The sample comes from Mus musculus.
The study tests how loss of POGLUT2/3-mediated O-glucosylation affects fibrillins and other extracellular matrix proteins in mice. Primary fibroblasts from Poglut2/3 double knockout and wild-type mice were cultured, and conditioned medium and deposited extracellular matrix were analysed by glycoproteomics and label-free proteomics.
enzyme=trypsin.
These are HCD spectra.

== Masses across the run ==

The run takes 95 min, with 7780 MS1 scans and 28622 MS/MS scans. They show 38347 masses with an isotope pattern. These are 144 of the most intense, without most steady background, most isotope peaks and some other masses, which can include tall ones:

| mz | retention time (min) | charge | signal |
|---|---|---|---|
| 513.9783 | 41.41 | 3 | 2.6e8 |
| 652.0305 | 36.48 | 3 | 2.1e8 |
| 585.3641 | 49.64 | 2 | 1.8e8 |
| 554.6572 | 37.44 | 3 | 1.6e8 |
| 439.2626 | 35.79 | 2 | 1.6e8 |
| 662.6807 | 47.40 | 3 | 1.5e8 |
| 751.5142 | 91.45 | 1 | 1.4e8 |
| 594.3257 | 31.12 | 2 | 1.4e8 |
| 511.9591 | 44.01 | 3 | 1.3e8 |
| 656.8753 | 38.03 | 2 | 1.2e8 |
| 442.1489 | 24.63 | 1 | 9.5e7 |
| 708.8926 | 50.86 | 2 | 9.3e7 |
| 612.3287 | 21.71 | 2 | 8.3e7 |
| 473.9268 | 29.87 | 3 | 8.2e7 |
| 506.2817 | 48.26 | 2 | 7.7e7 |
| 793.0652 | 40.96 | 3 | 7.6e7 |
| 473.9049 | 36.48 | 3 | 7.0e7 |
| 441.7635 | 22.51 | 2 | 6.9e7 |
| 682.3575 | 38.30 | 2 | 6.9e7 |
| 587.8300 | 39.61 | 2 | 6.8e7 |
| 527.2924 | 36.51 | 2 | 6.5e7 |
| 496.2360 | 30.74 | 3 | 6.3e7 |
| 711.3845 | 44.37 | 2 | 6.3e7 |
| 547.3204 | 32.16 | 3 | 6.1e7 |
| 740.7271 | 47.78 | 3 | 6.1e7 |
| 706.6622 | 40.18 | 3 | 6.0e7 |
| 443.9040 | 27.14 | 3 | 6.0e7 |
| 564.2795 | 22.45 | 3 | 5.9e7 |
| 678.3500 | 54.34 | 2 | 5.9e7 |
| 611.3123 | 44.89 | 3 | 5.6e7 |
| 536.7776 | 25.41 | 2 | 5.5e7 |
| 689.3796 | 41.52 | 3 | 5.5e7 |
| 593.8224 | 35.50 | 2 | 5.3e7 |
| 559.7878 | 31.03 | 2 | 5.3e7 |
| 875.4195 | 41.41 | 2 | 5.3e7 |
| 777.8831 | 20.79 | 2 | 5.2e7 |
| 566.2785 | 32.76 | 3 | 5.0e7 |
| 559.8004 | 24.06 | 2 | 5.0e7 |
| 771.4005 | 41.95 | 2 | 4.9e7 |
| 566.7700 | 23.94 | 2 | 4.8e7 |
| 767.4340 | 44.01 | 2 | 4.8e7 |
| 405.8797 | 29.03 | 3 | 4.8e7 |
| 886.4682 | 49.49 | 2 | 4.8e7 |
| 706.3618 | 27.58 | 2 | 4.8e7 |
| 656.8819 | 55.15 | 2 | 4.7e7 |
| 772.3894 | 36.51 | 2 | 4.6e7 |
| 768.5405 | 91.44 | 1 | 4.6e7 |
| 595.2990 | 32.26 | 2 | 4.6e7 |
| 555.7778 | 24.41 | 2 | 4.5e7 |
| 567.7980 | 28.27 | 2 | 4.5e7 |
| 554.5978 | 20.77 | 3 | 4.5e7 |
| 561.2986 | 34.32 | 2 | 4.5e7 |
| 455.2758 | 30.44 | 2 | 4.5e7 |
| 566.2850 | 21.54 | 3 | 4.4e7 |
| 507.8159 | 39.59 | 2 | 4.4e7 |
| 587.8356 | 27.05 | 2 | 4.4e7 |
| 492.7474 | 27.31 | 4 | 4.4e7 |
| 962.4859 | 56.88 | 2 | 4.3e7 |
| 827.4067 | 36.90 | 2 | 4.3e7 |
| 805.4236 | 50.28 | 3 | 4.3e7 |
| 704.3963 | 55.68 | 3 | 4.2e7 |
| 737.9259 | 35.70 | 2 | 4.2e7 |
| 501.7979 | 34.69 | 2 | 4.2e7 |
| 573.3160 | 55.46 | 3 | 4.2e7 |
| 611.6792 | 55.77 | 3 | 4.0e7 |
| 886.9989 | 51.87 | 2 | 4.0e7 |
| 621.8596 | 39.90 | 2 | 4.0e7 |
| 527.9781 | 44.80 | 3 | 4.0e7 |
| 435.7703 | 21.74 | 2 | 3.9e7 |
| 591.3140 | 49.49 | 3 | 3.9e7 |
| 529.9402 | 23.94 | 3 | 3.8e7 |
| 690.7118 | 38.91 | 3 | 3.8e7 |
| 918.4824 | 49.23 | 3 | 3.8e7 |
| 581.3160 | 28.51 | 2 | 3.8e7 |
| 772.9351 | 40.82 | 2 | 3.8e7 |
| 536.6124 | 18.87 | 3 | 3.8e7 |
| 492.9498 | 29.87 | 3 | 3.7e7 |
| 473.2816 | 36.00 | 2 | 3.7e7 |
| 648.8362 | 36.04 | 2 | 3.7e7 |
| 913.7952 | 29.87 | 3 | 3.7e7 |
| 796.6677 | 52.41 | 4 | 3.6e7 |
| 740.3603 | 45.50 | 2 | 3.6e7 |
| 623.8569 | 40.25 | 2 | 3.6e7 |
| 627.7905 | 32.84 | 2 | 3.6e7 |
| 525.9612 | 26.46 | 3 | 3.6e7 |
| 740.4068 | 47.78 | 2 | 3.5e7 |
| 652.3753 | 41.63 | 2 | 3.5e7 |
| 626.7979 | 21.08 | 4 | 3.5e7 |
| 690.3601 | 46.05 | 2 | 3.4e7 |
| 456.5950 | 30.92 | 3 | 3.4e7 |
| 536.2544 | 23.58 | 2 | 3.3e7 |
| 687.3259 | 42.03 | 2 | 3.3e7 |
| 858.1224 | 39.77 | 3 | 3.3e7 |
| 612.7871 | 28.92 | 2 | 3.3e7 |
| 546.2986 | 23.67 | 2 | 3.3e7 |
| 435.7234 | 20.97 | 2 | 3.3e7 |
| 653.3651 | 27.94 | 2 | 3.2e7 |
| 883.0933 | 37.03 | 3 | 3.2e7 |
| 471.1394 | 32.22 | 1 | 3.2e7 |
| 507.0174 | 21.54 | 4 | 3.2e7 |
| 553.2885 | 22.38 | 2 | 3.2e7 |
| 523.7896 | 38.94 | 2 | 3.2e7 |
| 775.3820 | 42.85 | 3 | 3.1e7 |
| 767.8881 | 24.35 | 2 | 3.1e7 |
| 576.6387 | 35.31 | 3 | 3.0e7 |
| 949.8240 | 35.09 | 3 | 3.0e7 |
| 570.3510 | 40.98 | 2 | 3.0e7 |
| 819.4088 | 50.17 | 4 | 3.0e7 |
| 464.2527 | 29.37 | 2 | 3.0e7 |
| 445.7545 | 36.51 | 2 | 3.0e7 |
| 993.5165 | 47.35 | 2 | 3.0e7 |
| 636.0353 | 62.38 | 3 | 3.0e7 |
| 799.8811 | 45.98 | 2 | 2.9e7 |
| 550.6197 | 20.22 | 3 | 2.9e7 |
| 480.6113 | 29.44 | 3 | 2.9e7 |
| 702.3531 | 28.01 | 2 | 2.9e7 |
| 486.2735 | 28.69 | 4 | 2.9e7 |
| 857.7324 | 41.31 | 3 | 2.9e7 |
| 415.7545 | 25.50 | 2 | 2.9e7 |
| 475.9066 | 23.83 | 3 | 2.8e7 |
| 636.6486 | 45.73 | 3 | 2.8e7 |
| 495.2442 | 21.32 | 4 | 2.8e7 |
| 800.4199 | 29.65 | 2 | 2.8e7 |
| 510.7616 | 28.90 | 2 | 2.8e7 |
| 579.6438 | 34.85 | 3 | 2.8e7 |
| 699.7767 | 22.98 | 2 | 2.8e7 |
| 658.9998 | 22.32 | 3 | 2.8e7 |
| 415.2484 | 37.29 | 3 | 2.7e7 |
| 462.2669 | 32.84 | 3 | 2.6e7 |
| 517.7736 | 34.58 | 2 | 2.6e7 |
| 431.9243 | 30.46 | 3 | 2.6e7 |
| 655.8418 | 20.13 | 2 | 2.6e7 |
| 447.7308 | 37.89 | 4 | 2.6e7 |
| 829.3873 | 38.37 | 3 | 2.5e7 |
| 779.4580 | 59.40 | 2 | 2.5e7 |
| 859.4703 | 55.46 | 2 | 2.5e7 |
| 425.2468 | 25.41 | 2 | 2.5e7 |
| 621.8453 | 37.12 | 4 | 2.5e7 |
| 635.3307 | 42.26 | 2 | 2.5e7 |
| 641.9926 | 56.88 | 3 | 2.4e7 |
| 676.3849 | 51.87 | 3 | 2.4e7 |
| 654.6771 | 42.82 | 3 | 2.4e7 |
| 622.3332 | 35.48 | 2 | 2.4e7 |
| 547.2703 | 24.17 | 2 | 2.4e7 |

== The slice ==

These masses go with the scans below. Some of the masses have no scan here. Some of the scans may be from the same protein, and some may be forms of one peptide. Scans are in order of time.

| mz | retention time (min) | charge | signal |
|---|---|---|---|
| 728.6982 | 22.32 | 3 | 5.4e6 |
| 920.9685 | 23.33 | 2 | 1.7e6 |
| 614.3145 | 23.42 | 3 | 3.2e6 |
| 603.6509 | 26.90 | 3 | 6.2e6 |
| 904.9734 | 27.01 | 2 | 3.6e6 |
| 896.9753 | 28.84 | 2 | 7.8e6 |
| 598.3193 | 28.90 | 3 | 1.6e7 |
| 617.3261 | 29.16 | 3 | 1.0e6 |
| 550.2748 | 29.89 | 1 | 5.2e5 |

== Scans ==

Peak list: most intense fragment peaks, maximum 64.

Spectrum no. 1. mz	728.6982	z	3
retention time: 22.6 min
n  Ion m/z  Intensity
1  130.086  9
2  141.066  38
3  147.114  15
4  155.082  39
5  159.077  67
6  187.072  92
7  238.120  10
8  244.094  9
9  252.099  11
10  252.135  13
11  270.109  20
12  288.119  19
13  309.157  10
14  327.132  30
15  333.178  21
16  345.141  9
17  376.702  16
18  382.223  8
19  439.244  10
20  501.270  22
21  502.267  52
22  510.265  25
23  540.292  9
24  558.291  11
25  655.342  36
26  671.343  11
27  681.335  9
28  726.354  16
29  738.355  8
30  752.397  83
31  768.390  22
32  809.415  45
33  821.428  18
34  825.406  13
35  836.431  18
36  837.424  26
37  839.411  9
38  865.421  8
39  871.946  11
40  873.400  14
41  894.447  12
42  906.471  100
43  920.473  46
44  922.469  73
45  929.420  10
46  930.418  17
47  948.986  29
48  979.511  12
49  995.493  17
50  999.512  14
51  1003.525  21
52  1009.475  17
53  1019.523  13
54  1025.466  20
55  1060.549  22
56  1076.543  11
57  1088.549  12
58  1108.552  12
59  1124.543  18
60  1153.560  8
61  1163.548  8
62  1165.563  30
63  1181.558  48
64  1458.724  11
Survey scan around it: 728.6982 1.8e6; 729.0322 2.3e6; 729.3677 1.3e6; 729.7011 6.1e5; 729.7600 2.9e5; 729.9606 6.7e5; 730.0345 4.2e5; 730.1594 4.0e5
Ranking:
  GETGPAGRP(+15.99)GEVGPPGPPGPAGEK, 0.75
From: Collagen alpha-1(I) chain (Col1a1, P11087), if the peptide is right
Fragment ions: {"147.114": "y1", "333.178": "y3", "501.270": "y5", "558.291": "y6", "655.342": "y7", "752.397": "y8", "376.702": "y8 2+", "809.415": "y9", "906.471": "y10", "1003.525": "y11", "502.267": "y11 2+", "1060.549": "y12", "1458.724": "y16", "836.431": "y18 2+", "871.946": "y19 2+", "920.473": "y20 2+", "948.986": "y21 2+", "999.512": "y22 2+", "187.072": "b2", "288.119": "b3", "345.141": "b4", "726.354": "b8", "839.411": "b9", "1025.466": "b11", "1124.543": "b12", "1181.558": "b13", "130.086": "y1-NH3", "270.109": "b3-H2O", "327.132": "b4-H2O", "1163.548": "b13-H2O", "159.077": "a2", "1153.560": "a13", "155.082": "int. GP", "252.135": "int. GPP", "309.157": "int. GPPG", "382.223": "int. PAGR"}

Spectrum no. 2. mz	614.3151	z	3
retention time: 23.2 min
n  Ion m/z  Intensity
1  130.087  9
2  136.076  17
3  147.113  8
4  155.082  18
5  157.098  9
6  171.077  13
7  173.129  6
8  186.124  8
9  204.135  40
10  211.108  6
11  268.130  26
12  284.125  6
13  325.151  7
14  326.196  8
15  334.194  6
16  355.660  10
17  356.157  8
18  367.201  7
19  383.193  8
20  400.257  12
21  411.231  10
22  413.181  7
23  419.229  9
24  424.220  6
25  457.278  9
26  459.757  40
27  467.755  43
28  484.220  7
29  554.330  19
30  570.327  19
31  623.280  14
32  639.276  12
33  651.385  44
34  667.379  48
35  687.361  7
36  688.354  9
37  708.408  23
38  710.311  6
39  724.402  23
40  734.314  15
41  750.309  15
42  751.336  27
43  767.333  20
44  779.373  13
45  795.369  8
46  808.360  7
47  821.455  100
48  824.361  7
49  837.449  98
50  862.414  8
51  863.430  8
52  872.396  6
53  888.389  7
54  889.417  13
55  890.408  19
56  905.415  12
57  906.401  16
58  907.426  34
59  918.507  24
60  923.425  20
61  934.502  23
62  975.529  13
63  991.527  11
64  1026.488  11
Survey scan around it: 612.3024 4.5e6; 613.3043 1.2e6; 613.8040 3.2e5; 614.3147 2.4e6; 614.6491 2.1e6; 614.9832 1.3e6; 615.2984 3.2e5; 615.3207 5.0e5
Ranking:
  VGPP(+15.99)GPSGNAGPP(+15.99)GPP(+15.99)GPVGK, 0.45
  VGPP(+15.99)GP(+15.99)SGNAGPPGPP(+15.99)GPVGK, 0.10
  VGPP(+15.99)GP(+15.99)SGNAGPP(+15.99)GPPGPVGK, 0.05
Localization is not certain.
From: Collagen alpha-1(I) chain (Col1a1, P11087), if the peptide is right
Fragment ions (best match): {"147.113": "y1", "204.135": "y2", "400.257": "y4", "457.278": "y5", "570.327": "y6", "667.379": "y7", "334.194": "y7 2+", "724.402": "y8", "837.449": "y9", "419.229": "y9 2+", "934.502": "y10", "467.755": "y10 2+", "991.527": "y11", "157.098": "b2", "367.201": "b4", "424.220": "b5", "779.373": "b9", "907.426": "b11", "130.087": "y1-NH3", "186.124": "y2-H2O", "889.417": "b11-H2O", "890.408": "b11-NH3", "155.082": "int. GP", "171.077": "int. P(+15.99)G", "211.108": "int. PP(+15.99)", "268.130": "int. GPP(+15.99)", "325.151": "int. GPP(+15.99)G", "356.157": "int. PSGN", "484.220": "int. PSGNAG"}

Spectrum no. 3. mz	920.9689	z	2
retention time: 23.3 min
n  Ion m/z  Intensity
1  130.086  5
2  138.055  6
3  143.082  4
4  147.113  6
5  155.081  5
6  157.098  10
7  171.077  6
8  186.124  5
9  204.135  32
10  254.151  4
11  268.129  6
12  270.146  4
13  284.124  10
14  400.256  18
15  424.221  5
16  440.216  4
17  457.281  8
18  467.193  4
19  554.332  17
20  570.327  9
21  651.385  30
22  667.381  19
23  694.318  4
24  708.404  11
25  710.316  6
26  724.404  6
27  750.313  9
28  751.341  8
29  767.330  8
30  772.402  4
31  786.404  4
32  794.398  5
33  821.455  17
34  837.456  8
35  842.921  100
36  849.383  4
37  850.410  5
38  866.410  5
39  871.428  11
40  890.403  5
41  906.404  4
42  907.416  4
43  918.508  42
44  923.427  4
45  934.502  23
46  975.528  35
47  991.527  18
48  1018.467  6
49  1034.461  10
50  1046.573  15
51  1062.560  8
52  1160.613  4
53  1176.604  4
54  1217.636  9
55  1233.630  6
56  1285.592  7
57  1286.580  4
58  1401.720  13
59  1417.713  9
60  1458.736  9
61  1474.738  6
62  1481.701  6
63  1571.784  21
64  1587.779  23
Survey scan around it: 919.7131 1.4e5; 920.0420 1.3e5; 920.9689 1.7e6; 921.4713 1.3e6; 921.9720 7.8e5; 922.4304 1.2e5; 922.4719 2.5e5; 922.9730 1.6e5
Ranking:
  VGPP(+15.99)GP(+15.99)SGNAGPP(+15.99)GPPGPVGK, 0.20
  VGP(+15.99)P(+15.99)GPSGNAGPP(+15.99)GPPGPVGK, 0.15
  VGPP(+15.99)GP(+15.99)SGNAGPPGPP(+15.99)GPVGK, 0.15
  VGP(+15.99)P(+15.99)GPSGNAGPPGPP(+15.99)GPVGK, 0.10
Localization is not certain.
From: Collagen alpha-1(I) chain (Col1a1, P11087), if the peptide is right
Fragment ions (best match): {"147.113": "y1", "204.135": "y2", "400.256": "y4", "457.281": "y5", "554.332": "y6", "651.385": "y7", "708.404": "y8", "821.455": "y9", "918.508": "y10", "975.528": "y11", "1046.573": "y12", "1160.613": "y13", "1217.636": "y14", "1417.713": "y16", "1474.738": "y17", "1587.779": "y18", "794.398": "y18 2+", "842.921": "y19 2+", "871.428": "y20 2+", "157.098": "b2", "254.151": "b3", "424.221": "b5", "866.410": "b10", "923.427": "b11", "130.086": "y1-NH3", "186.124": "y2-H2O", "849.383": "b10-NH3", "906.404": "b11-NH3", "143.082": "int. P(+15.99)G-CO", "155.081": "int. GP", "171.077": "int. P(+15.99)G", "268.129": "int. GPP(+15.99)", "284.124": "int. P(+15.99)GP(+15.99)"}

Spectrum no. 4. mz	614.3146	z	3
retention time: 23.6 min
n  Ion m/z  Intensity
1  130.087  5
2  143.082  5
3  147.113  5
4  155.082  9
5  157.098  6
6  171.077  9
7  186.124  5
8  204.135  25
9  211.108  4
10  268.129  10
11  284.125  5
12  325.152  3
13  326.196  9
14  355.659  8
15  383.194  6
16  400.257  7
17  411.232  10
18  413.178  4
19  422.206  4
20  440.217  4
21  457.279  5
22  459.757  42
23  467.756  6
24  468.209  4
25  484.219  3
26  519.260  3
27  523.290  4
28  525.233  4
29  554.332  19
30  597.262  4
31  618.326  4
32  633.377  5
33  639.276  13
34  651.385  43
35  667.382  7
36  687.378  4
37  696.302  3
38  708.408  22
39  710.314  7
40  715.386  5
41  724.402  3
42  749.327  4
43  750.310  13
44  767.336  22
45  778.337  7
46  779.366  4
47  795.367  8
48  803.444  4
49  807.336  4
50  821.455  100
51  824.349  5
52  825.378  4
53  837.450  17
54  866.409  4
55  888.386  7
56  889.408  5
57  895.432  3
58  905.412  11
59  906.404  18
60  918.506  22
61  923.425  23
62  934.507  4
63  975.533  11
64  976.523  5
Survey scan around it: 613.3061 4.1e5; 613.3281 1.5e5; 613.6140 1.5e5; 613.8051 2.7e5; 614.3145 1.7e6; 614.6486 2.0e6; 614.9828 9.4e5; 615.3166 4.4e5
Ranking:
  VGP(+15.99)P(+15.99)GPSGNAGPP(+15.99)GPPGPVGK, 0.70
From: Collagen alpha-1(I) chain (Col1a1, P11087), if the peptide is right
Fragment ions: {"147.113": "y1", "204.135": "y2", "400.257": "y4", "457.279": "y5", "554.332": "y6", "651.385": "y7", "326.196": "y7 2+", "708.408": "y8", "821.455": "y9", "411.232": "y9 2+", "918.506": "y10", "459.757": "y10 2+", "975.533": "y11", "157.098": "b2", "383.194": "b4", "440.217": "b5", "795.367": "b9", "866.409": "b10", "923.425": "b11", "130.087": "y1-NH3", "186.124": "y2-H2O", "422.206": "b5-H2O", "519.260": "b6-H2O", "778.337": "b9-NH3", "905.412": "b11-H2O", "906.404": "b11-NH3", "895.432": "a11", "143.082": "int. GP(+15.99)-CO", "155.082": "int. GP", "171.077": "int. GP(+15.99)", "211.108": "int. PP(+15.99)", "268.129": "int. P(+15.99)GP", "284.125": "int. GP(+15.99)P(+15.99)", "325.152": "int. GPP(+15.99)G", "468.209": "int. P(+15.99)P(+15.99)GPS", "484.219": "int. PSGNAG", "525.233": "int. P(+15.99)P(+15.99)GPSG"}

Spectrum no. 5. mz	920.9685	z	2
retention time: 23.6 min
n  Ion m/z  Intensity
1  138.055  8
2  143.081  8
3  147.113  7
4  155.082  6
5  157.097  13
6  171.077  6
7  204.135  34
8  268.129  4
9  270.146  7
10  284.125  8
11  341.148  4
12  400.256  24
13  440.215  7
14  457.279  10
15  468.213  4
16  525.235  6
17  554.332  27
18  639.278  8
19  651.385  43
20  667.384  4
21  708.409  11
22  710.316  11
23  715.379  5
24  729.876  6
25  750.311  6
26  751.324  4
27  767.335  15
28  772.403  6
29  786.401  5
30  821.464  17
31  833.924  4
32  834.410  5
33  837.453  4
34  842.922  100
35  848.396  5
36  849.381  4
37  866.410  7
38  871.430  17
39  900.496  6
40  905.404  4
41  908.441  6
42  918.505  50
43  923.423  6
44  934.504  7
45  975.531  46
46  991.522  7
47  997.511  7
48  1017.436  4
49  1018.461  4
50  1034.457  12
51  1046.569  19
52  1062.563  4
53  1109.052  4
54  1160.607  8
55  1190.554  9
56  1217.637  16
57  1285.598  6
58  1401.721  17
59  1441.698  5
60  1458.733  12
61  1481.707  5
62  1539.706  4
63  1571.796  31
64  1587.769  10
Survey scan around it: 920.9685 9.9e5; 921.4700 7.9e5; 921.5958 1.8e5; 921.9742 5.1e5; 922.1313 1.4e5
Ranking:
  VGP(+15.99)P(+15.99)GPSGNAGPP(+15.99)GPPGPVGK, 0.90
From: Collagen alpha-1(I) chain (Col1a1, P11087)
Fragment ions: {"147.113": "y1", "204.135": "y2", "400.256": "y4", "457.279": "y5", "554.332": "y6", "651.385": "y7", "708.409": "y8", "821.464": "y9", "918.505": "y10", "975.531": "y11", "1046.569": "y12", "1160.607": "y13", "1217.637": "y14", "1401.721": "y16", "1458.733": "y17", "729.876": "y17 2+", "1571.796": "y18", "786.401": "y18 2+", "842.922": "y19 2+", "871.430": "y20 2+", "157.097": "b2", "270.146": "b3", "440.215": "b5", "866.410": "b10", "923.423": "b11", "1190.554": "b14", "1441.698": "b17", "833.924": "y19-H2O 2+", "834.410": "y19-NH3 2+", "848.396": "b10-H2O", "849.381": "b10-NH3", "905.404": "b11-H2O", "143.081": "int. GP(+15.99)-CO", "155.082": "int. GP", "171.077": "int. GP(+15.99)", "268.129": "int. P(+15.99)GP", "284.125": "int. GP(+15.99)P(+15.99)", "341.148": "int. GP(+15.99)P(+15.99)G", "468.213": "int. P(+15.99)P(+15.99)GPS", "525.235": "int. P(+15.99)P(+15.99)GPSG"}

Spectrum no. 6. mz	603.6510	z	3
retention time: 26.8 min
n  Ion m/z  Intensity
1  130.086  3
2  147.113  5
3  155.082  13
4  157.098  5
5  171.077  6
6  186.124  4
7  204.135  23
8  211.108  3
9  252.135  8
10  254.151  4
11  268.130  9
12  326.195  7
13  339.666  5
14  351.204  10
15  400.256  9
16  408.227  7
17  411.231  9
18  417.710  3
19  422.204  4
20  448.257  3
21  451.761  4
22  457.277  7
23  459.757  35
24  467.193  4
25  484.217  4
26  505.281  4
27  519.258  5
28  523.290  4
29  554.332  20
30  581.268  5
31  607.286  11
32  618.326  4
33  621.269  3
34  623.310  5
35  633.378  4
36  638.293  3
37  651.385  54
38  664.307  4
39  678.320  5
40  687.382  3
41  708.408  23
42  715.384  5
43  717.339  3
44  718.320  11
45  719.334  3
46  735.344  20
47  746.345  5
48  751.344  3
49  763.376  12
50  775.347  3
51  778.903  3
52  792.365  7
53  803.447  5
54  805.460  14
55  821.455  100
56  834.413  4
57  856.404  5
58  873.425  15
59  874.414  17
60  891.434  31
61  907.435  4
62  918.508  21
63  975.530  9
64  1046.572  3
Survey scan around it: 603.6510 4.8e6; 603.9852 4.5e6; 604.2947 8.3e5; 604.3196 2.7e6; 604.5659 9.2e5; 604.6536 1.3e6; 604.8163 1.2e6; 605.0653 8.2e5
Against scan 5, the neutral mass is about 31.99 Da lighter. Shared peaks include that scan's y5, y6, y7, y8, y9, y10, y11 and y12. Moved by the same mass: that scan's b5 to 408.227, b10 to 834.413, b11 to 891.434.
Ranking:
  VGPPGPSGNAGPP(+15.99)GPPGPVGK, 0.90
From: Collagen alpha-1(I) chain (Col1a1, P11087)
Fragment ions: {"147.113": "y1", "204.135": "y2", "400.256": "y4", "457.277": "y5", "554.332": "y6", "651.385": "y7", "326.195": "y7 2+", "708.408": "y8", "821.455": "y9", "411.231": "y9 2+", "918.508": "y10", "459.757": "y10 2+", "975.530": "y11", "1046.572": "y12", "157.098": "b2", "254.151": "b3", "351.204": "b4", "408.227": "b5", "505.281": "b6", "763.376": "b9", "834.413": "b10", "891.434": "b11", "130.086": "y1-NH3", "186.124": "y2-H2O", "746.345": "b9-NH3", "873.425": "b11-H2O", "874.414": "b11-NH3", "155.082": "int. GP", "171.077": "int. P(+15.99)G", "211.108": "int. PP(+15.99)", "252.135": "int. GPP", "268.130": "int. GPP(+15.99)", "422.204": "int. P(+15.99)GPPG", "448.257": "int. PPGPV", "484.217": "int. PSGNAG", "519.258": "int. PP(+15.99)GPPG"}

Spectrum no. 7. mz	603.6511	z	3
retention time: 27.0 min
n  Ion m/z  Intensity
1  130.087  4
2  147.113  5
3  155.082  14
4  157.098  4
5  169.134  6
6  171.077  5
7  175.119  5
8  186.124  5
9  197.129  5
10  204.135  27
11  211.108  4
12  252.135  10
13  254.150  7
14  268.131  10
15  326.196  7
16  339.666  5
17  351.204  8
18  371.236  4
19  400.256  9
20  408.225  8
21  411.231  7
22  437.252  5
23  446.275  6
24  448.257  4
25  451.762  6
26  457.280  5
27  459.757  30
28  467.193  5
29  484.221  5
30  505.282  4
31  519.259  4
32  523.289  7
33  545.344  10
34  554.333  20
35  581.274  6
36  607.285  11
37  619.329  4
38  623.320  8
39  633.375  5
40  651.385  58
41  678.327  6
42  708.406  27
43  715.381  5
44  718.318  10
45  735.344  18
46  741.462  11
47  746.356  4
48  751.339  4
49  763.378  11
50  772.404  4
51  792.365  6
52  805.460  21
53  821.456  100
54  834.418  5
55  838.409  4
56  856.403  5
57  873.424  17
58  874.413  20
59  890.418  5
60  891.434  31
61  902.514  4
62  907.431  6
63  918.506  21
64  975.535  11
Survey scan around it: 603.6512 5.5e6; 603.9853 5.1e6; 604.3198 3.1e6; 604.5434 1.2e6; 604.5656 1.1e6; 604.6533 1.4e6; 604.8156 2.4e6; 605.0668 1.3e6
Same precursor as scan 6 and at about the same time. The peaks in common include scan 6's y7, y7 2+, y8, y9, y9 2+, y10, y10 2+ and y11.
Ranking:
  VGPPGPSGNAGPP(+15.99)GPPGPVGK, 0.90
From: Collagen alpha-1(I) chain (Col1a1, P11087)
Fragment ions: {"147.113": "y1", "204.135": "y2", "400.256": "y4", "457.280": "y5", "554.333": "y6", "651.385": "y7", "326.196": "y7 2+", "708.406": "y8", "821.456": "y9", "411.231": "y9 2+", "918.506": "y10", "459.757": "y10 2+", "975.535": "y11", "157.098": "b2", "254.150": "b3", "351.204": "b4", "408.225": "b5", "505.282": "b6", "763.378": "b9", "834.418": "b10", "891.434": "b11", "130.087": "y1-NH3", "186.124": "y2-H2O", "746.356": "b9-NH3", "873.424": "b11-H2O", "874.413": "b11-NH3", "155.082": "int. GP", "169.134": "int. PV-CO", "171.077": "int. P(+15.99)G", "197.129": "int. PV", "211.108": "int. PP(+15.99)", "252.135": "int. GPP", "268.131": "int. GPP(+15.99)", "448.257": "int. PPGPV", "484.221": "int. PSGNAG", "519.259": "int. PP(+15.99)GPPG"}

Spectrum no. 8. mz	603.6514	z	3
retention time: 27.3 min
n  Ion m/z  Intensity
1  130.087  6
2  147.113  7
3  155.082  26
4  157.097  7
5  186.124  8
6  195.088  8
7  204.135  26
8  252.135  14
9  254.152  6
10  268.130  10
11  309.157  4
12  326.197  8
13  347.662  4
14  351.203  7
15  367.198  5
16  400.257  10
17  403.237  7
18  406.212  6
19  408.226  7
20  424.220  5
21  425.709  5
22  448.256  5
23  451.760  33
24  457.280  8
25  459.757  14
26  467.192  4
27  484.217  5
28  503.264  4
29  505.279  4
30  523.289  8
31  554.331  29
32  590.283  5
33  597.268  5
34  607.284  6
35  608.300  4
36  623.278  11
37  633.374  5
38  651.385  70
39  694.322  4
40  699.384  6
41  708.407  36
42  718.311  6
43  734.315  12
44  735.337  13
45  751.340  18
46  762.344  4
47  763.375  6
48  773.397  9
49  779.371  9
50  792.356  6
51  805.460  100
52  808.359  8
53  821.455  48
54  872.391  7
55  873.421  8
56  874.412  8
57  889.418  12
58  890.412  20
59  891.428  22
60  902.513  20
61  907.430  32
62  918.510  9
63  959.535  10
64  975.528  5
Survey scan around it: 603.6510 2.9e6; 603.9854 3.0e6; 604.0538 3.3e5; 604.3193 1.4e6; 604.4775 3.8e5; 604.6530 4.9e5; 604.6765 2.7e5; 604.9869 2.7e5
Same precursor as scan 7 and at about the same time. A modification may sit on another residue here, which would move the fragments between the two sites. Shared peaks include scan 7's y1, y2, y4, y5, y6, y7, y7 2+ and y8.
Ranking:
  VGPP(+15.99)GPSGNAGPPGPPGPVGK, 0.70
From: Collagen alpha-1(I) chain (Col1a1, P11087), if the peptide is right
Fragment ions: {"147.113": "y1", "204.135": "y2", "400.257": "y4", "457.280": "y5", "554.331": "y6", "651.385": "y7", "326.197": "y7 2+", "708.407": "y8", "805.460": "y9", "403.237": "y9 2+", "902.513": "y10", "451.760": "y10 2+", "959.535": "y11", "157.097": "b2", "254.152": "b3", "367.198": "b4", "424.220": "b5", "608.300": "b7", "779.371": "b9", "907.430": "b11", "130.087": "y1-NH3", "186.124": "y2-H2O", "406.212": "b5-H2O", "503.264": "b6-H2O", "762.344": "b9-NH3", "889.418": "b11-H2O", "890.412": "b11-NH3", "155.082": "int. GP", "252.135": "int. GPP", "268.130": "int. GPP(+15.99)", "309.157": "int. GPPG", "351.203": "int. PGPV", "408.226": "int. PGPVG", "448.256": "int. PPGPV", "484.217": "int. PSGNAG", "505.279": "int. PPGPVG"}

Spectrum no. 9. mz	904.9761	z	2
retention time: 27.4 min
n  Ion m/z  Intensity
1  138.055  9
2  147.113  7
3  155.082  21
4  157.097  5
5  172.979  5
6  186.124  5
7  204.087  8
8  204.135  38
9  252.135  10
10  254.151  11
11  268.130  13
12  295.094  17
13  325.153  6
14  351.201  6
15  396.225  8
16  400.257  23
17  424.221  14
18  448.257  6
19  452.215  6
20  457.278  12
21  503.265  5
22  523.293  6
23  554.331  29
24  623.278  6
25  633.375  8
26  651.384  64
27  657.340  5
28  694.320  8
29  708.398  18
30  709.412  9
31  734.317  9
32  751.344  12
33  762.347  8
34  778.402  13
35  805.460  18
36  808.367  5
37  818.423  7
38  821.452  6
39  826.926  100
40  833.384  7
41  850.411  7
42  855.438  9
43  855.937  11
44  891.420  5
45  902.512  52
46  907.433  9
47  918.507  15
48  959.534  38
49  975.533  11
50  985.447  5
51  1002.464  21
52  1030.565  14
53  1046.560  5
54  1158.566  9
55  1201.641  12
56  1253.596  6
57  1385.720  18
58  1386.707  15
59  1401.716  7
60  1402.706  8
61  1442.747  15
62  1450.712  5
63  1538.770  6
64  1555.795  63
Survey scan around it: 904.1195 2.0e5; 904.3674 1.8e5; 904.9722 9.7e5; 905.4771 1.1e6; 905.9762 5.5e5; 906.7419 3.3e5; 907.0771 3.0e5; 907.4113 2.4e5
Same neutral mass as scan 7, in a different charge state and at about the same time. A modification may sit on another residue here, which would move the fragments between the two sites. The peaks in common include scan 7's b2, b3, y1, y2, y4, y5, y6 and y7.
Ranking:
  VGPP(+15.99)GPSGNAGPPGPPGPVGK, 0.75
From: Collagen alpha-1(I) chain (Col1a1, P11087), if the peptide is right
Fragment ions: {"147.113": "y1", "204.135": "y2", "400.257": "y4", "457.278": "y5", "554.331": "y6", "651.384": "y7", "805.460": "y9", "902.512": "y10", "959.534": "y11", "1030.565": "y12", "1201.641": "y14", "1385.720": "y16", "1442.747": "y17", "1555.795": "y18", "778.402": "y18 2+", "826.926": "y19 2+", "855.438": "y20 2+", "157.097": "b2", "254.151": "b3", "424.221": "b5", "850.411": "b10", "907.433": "b11", "1158.566": "b14", "186.124": "y2-H2O", "1538.770": "y18-NH3", "503.265": "b6-H2O", "762.347": "b9-NH3", "833.384": "b10-NH3", "396.225": "a5", "155.082": "int. GP", "252.135": "int. GPP", "268.130": "int. GPP(+15.99)", "325.153": "int. GPP(+15.99)G", "351.201": "int. PGPV", "448.257": "int. PPGPV", "452.215": "int. PP(+15.99)GPS", "855.937": "y20 2+ M+1"}

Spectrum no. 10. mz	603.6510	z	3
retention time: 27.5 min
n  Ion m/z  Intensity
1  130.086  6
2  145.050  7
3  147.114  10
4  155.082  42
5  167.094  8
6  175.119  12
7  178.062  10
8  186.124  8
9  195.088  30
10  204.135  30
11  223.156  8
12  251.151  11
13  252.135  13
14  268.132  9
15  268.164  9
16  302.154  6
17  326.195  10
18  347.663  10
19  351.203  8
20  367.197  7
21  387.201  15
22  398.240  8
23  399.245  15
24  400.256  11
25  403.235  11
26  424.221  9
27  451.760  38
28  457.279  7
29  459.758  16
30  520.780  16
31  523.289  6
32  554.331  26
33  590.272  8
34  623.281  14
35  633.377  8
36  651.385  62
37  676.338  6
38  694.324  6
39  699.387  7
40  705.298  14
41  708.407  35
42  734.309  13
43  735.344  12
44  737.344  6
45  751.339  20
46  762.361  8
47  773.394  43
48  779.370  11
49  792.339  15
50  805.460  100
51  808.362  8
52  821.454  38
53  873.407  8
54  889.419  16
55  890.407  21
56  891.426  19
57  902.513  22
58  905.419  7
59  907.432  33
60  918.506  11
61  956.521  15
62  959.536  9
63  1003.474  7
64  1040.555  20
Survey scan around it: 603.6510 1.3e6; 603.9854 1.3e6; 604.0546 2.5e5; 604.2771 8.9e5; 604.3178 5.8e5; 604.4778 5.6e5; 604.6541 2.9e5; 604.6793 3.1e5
Same precursor as scan 6. A modification may sit on another residue here, which would move the fragments between the two sites. Shared peaks include scan 6's y1, y2, y4, y5, y6, y7, y7 2+ and y8.
Ranking:
  VGPP(+15.99)GPSGNAGPPGPPGPVGK, 0.60
  VGP(+15.99)PGPSGNAGPPGPPGPVGK, 0.05
Localization is not certain.
From: Collagen alpha-1(I) chain (Col1a1, P11087), if the peptide is right
Fragment ions (best match): {"147.114": "y1", "204.135": "y2", "400.256": "y4", "457.279": "y5", "554.331": "y6", "651.385": "y7", "326.195": "y7 2+", "708.407": "y8", "805.460": "y9", "403.235": "y9 2+", "902.513": "y10", "451.760": "y10 2+", "959.536": "y11", "367.197": "b4", "424.221": "b5", "779.370": "b9", "907.432": "b11", "130.086": "y1-NH3", "186.124": "y2-H2O", "889.419": "b11-H2O", "890.407": "b11-NH3", "155.082": "int. GP", "252.135": "int. GPP", "268.132": "int. GPP(+15.99)", "351.203": "int. PGPV"}

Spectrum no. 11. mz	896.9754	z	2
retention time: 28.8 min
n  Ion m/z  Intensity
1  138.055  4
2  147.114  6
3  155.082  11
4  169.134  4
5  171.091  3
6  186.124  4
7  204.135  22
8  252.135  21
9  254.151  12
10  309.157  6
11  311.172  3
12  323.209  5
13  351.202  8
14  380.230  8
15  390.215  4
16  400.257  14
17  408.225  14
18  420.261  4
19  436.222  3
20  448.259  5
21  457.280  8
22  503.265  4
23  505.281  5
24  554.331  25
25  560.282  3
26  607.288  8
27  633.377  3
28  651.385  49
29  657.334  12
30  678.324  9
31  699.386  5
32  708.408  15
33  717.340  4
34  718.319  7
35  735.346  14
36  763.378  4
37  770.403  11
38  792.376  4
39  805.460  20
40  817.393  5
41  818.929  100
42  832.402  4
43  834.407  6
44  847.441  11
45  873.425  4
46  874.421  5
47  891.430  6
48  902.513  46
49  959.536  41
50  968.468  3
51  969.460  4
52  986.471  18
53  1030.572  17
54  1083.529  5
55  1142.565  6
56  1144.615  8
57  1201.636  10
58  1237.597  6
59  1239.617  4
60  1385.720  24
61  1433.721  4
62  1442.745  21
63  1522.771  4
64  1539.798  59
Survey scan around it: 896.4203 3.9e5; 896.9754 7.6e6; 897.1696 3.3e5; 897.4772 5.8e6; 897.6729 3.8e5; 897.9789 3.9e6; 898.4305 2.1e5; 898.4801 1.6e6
Relative to scan 6, the neutral mass is about 15.99 Da lighter. Shared peaks include scan 6's b11, y1, y2, y4, y5, y6, y7 and y8. Moved by the same mass: scan 6's y9 to 805.460, y10 to 902.513, y11 to 959.536, y12 to 1030.572.
Ranking:
  VGPPGPSGNAGPPGPPGPVGK, 0.99
From: Collagen alpha-1(I) chain (Col1a1, P11087)
Fragment ions: {"147.114": "y1", "204.135": "y2", "400.257": "y4", "457.280": "y5", "554.331": "y6", "651.385": "y7", "708.408": "y8", "805.460": "y9", "902.513": "y10", "959.536": "y11", "1030.572": "y12", "1144.615": "y13", "1201.636": "y14", "1385.720": "y16", "1442.745": "y17", "1539.798": "y18", "770.403": "y18 2+", "818.929": "y19 2+", "847.441": "y20 2+", "254.151": "b3", "351.202": "b4", "408.225": "b5", "505.281": "b6", "763.378": "b9", "834.407": "b10", "891.430": "b11", "1142.565": "b14", "1239.617": "b15", "186.124": "y2-H2O", "1522.771": "y18-NH3", "390.215": "b5-H2O", "817.393": "b10-NH3", "873.425": "b11-H2O", "323.209": "a4", "380.230": "a5", "155.082": "int. GP", "252.135": "int. GPP", "309.157": "int. GPPG", "311.172": "int. GPVG", "436.222": "int. PPGPS", "448.259": "int. PPGPV", "503.265": "int. PPGPPG"}

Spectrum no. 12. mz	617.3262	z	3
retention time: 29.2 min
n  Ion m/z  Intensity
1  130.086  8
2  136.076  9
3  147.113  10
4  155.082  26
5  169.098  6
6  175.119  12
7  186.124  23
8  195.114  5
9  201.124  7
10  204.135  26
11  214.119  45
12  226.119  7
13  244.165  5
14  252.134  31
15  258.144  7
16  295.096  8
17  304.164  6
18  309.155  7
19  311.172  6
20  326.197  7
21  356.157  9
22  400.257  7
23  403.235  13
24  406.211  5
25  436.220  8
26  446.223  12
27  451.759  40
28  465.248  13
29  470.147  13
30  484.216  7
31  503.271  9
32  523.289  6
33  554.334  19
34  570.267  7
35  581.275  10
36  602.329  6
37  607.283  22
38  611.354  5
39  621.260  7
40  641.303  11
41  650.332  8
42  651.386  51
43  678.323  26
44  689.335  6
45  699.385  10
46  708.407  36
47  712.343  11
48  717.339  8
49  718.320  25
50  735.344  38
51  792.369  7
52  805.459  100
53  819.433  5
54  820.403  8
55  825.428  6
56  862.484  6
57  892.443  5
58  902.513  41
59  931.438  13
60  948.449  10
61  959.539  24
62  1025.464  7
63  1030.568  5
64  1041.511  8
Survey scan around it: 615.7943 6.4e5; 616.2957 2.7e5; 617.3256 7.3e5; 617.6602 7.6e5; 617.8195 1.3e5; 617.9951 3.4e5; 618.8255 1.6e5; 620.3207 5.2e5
Relative to scan 11, the neutral mass is about 57.02 Da heavier. Shared peaks include scan 11's y4, y6, y7, y8, y9, y10, y11 and y12. Shifted by that mass: scan 11's b3 to 311.172, b5 to 465.248, b9 to 820.403, b11 to 948.449.
Ranking:
  (+57.02)-VGPPGPSGNAGPPGPPGPVGK, 0.70
From: Collagen alpha-1(I) chain (Col1a1, P11087), if the peptide is right
Fragment ions: {"147.113": "y1", "204.135": "y2", "400.257": "y4", "554.334": "y6", "651.386": "y7", "326.197": "y7 2+", "708.407": "y8", "805.459": "y9", "403.235": "y9 2+", "902.513": "y10", "451.759": "y10 2+", "959.539": "y11", "1030.568": "y12", "214.119": "b2", "311.172": "b3", "465.248": "b5", "820.403": "b9", "948.449": "b11", "130.086": "y1-NH3", "931.438": "b11-NH3", "186.124": "a2", "155.082": "int. GP", "195.114": "int. PP", "226.119": "int. AGP", "252.134": "int. GPP", "309.155": "int. GPPG", "356.157": "int. PSGN", "406.211": "int. PGPPG", "436.220": "int. PPGPS", "484.216": "int. PSGNAG"}

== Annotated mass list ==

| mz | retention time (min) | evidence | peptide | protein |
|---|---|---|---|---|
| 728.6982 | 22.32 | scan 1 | GETGPAGRP(+15.99)GEVGPPGPPGPAGEK (uncertain) | Col1a1, if the peptide is right |
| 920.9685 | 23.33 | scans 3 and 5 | VGP(+15.99)P(+15.99)GPSGNAGPP(+15.99)GPPGPVGK | Col1a1 |
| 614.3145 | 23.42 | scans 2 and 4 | VGP(+15.99)P(+15.99)GPSGNAGPP(+15.99)GPPGPVGK (uncertain) | Col1a1, if the peptide is right |
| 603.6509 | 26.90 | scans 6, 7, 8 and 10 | VGPPGPSGNAGPP(+15.99)GPPGPVGK | Col1a1 |
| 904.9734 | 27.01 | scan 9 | VGPP(+15.99)GPSGNAGPPGPPGPVGK (uncertain) | Col1a1, if the peptide is right |
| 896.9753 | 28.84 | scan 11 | VGPPGPSGNAGPPGPPGPVGK | Col1a1 |
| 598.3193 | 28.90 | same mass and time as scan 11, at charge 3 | VGPPGPSGNAGPPGPPGPVGK | Col1a1 |
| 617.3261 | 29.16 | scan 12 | (+57.02)-VGPPGPSGNAGPPGPPGPVGK (uncertain) | Col1a1, if the peptide is right |
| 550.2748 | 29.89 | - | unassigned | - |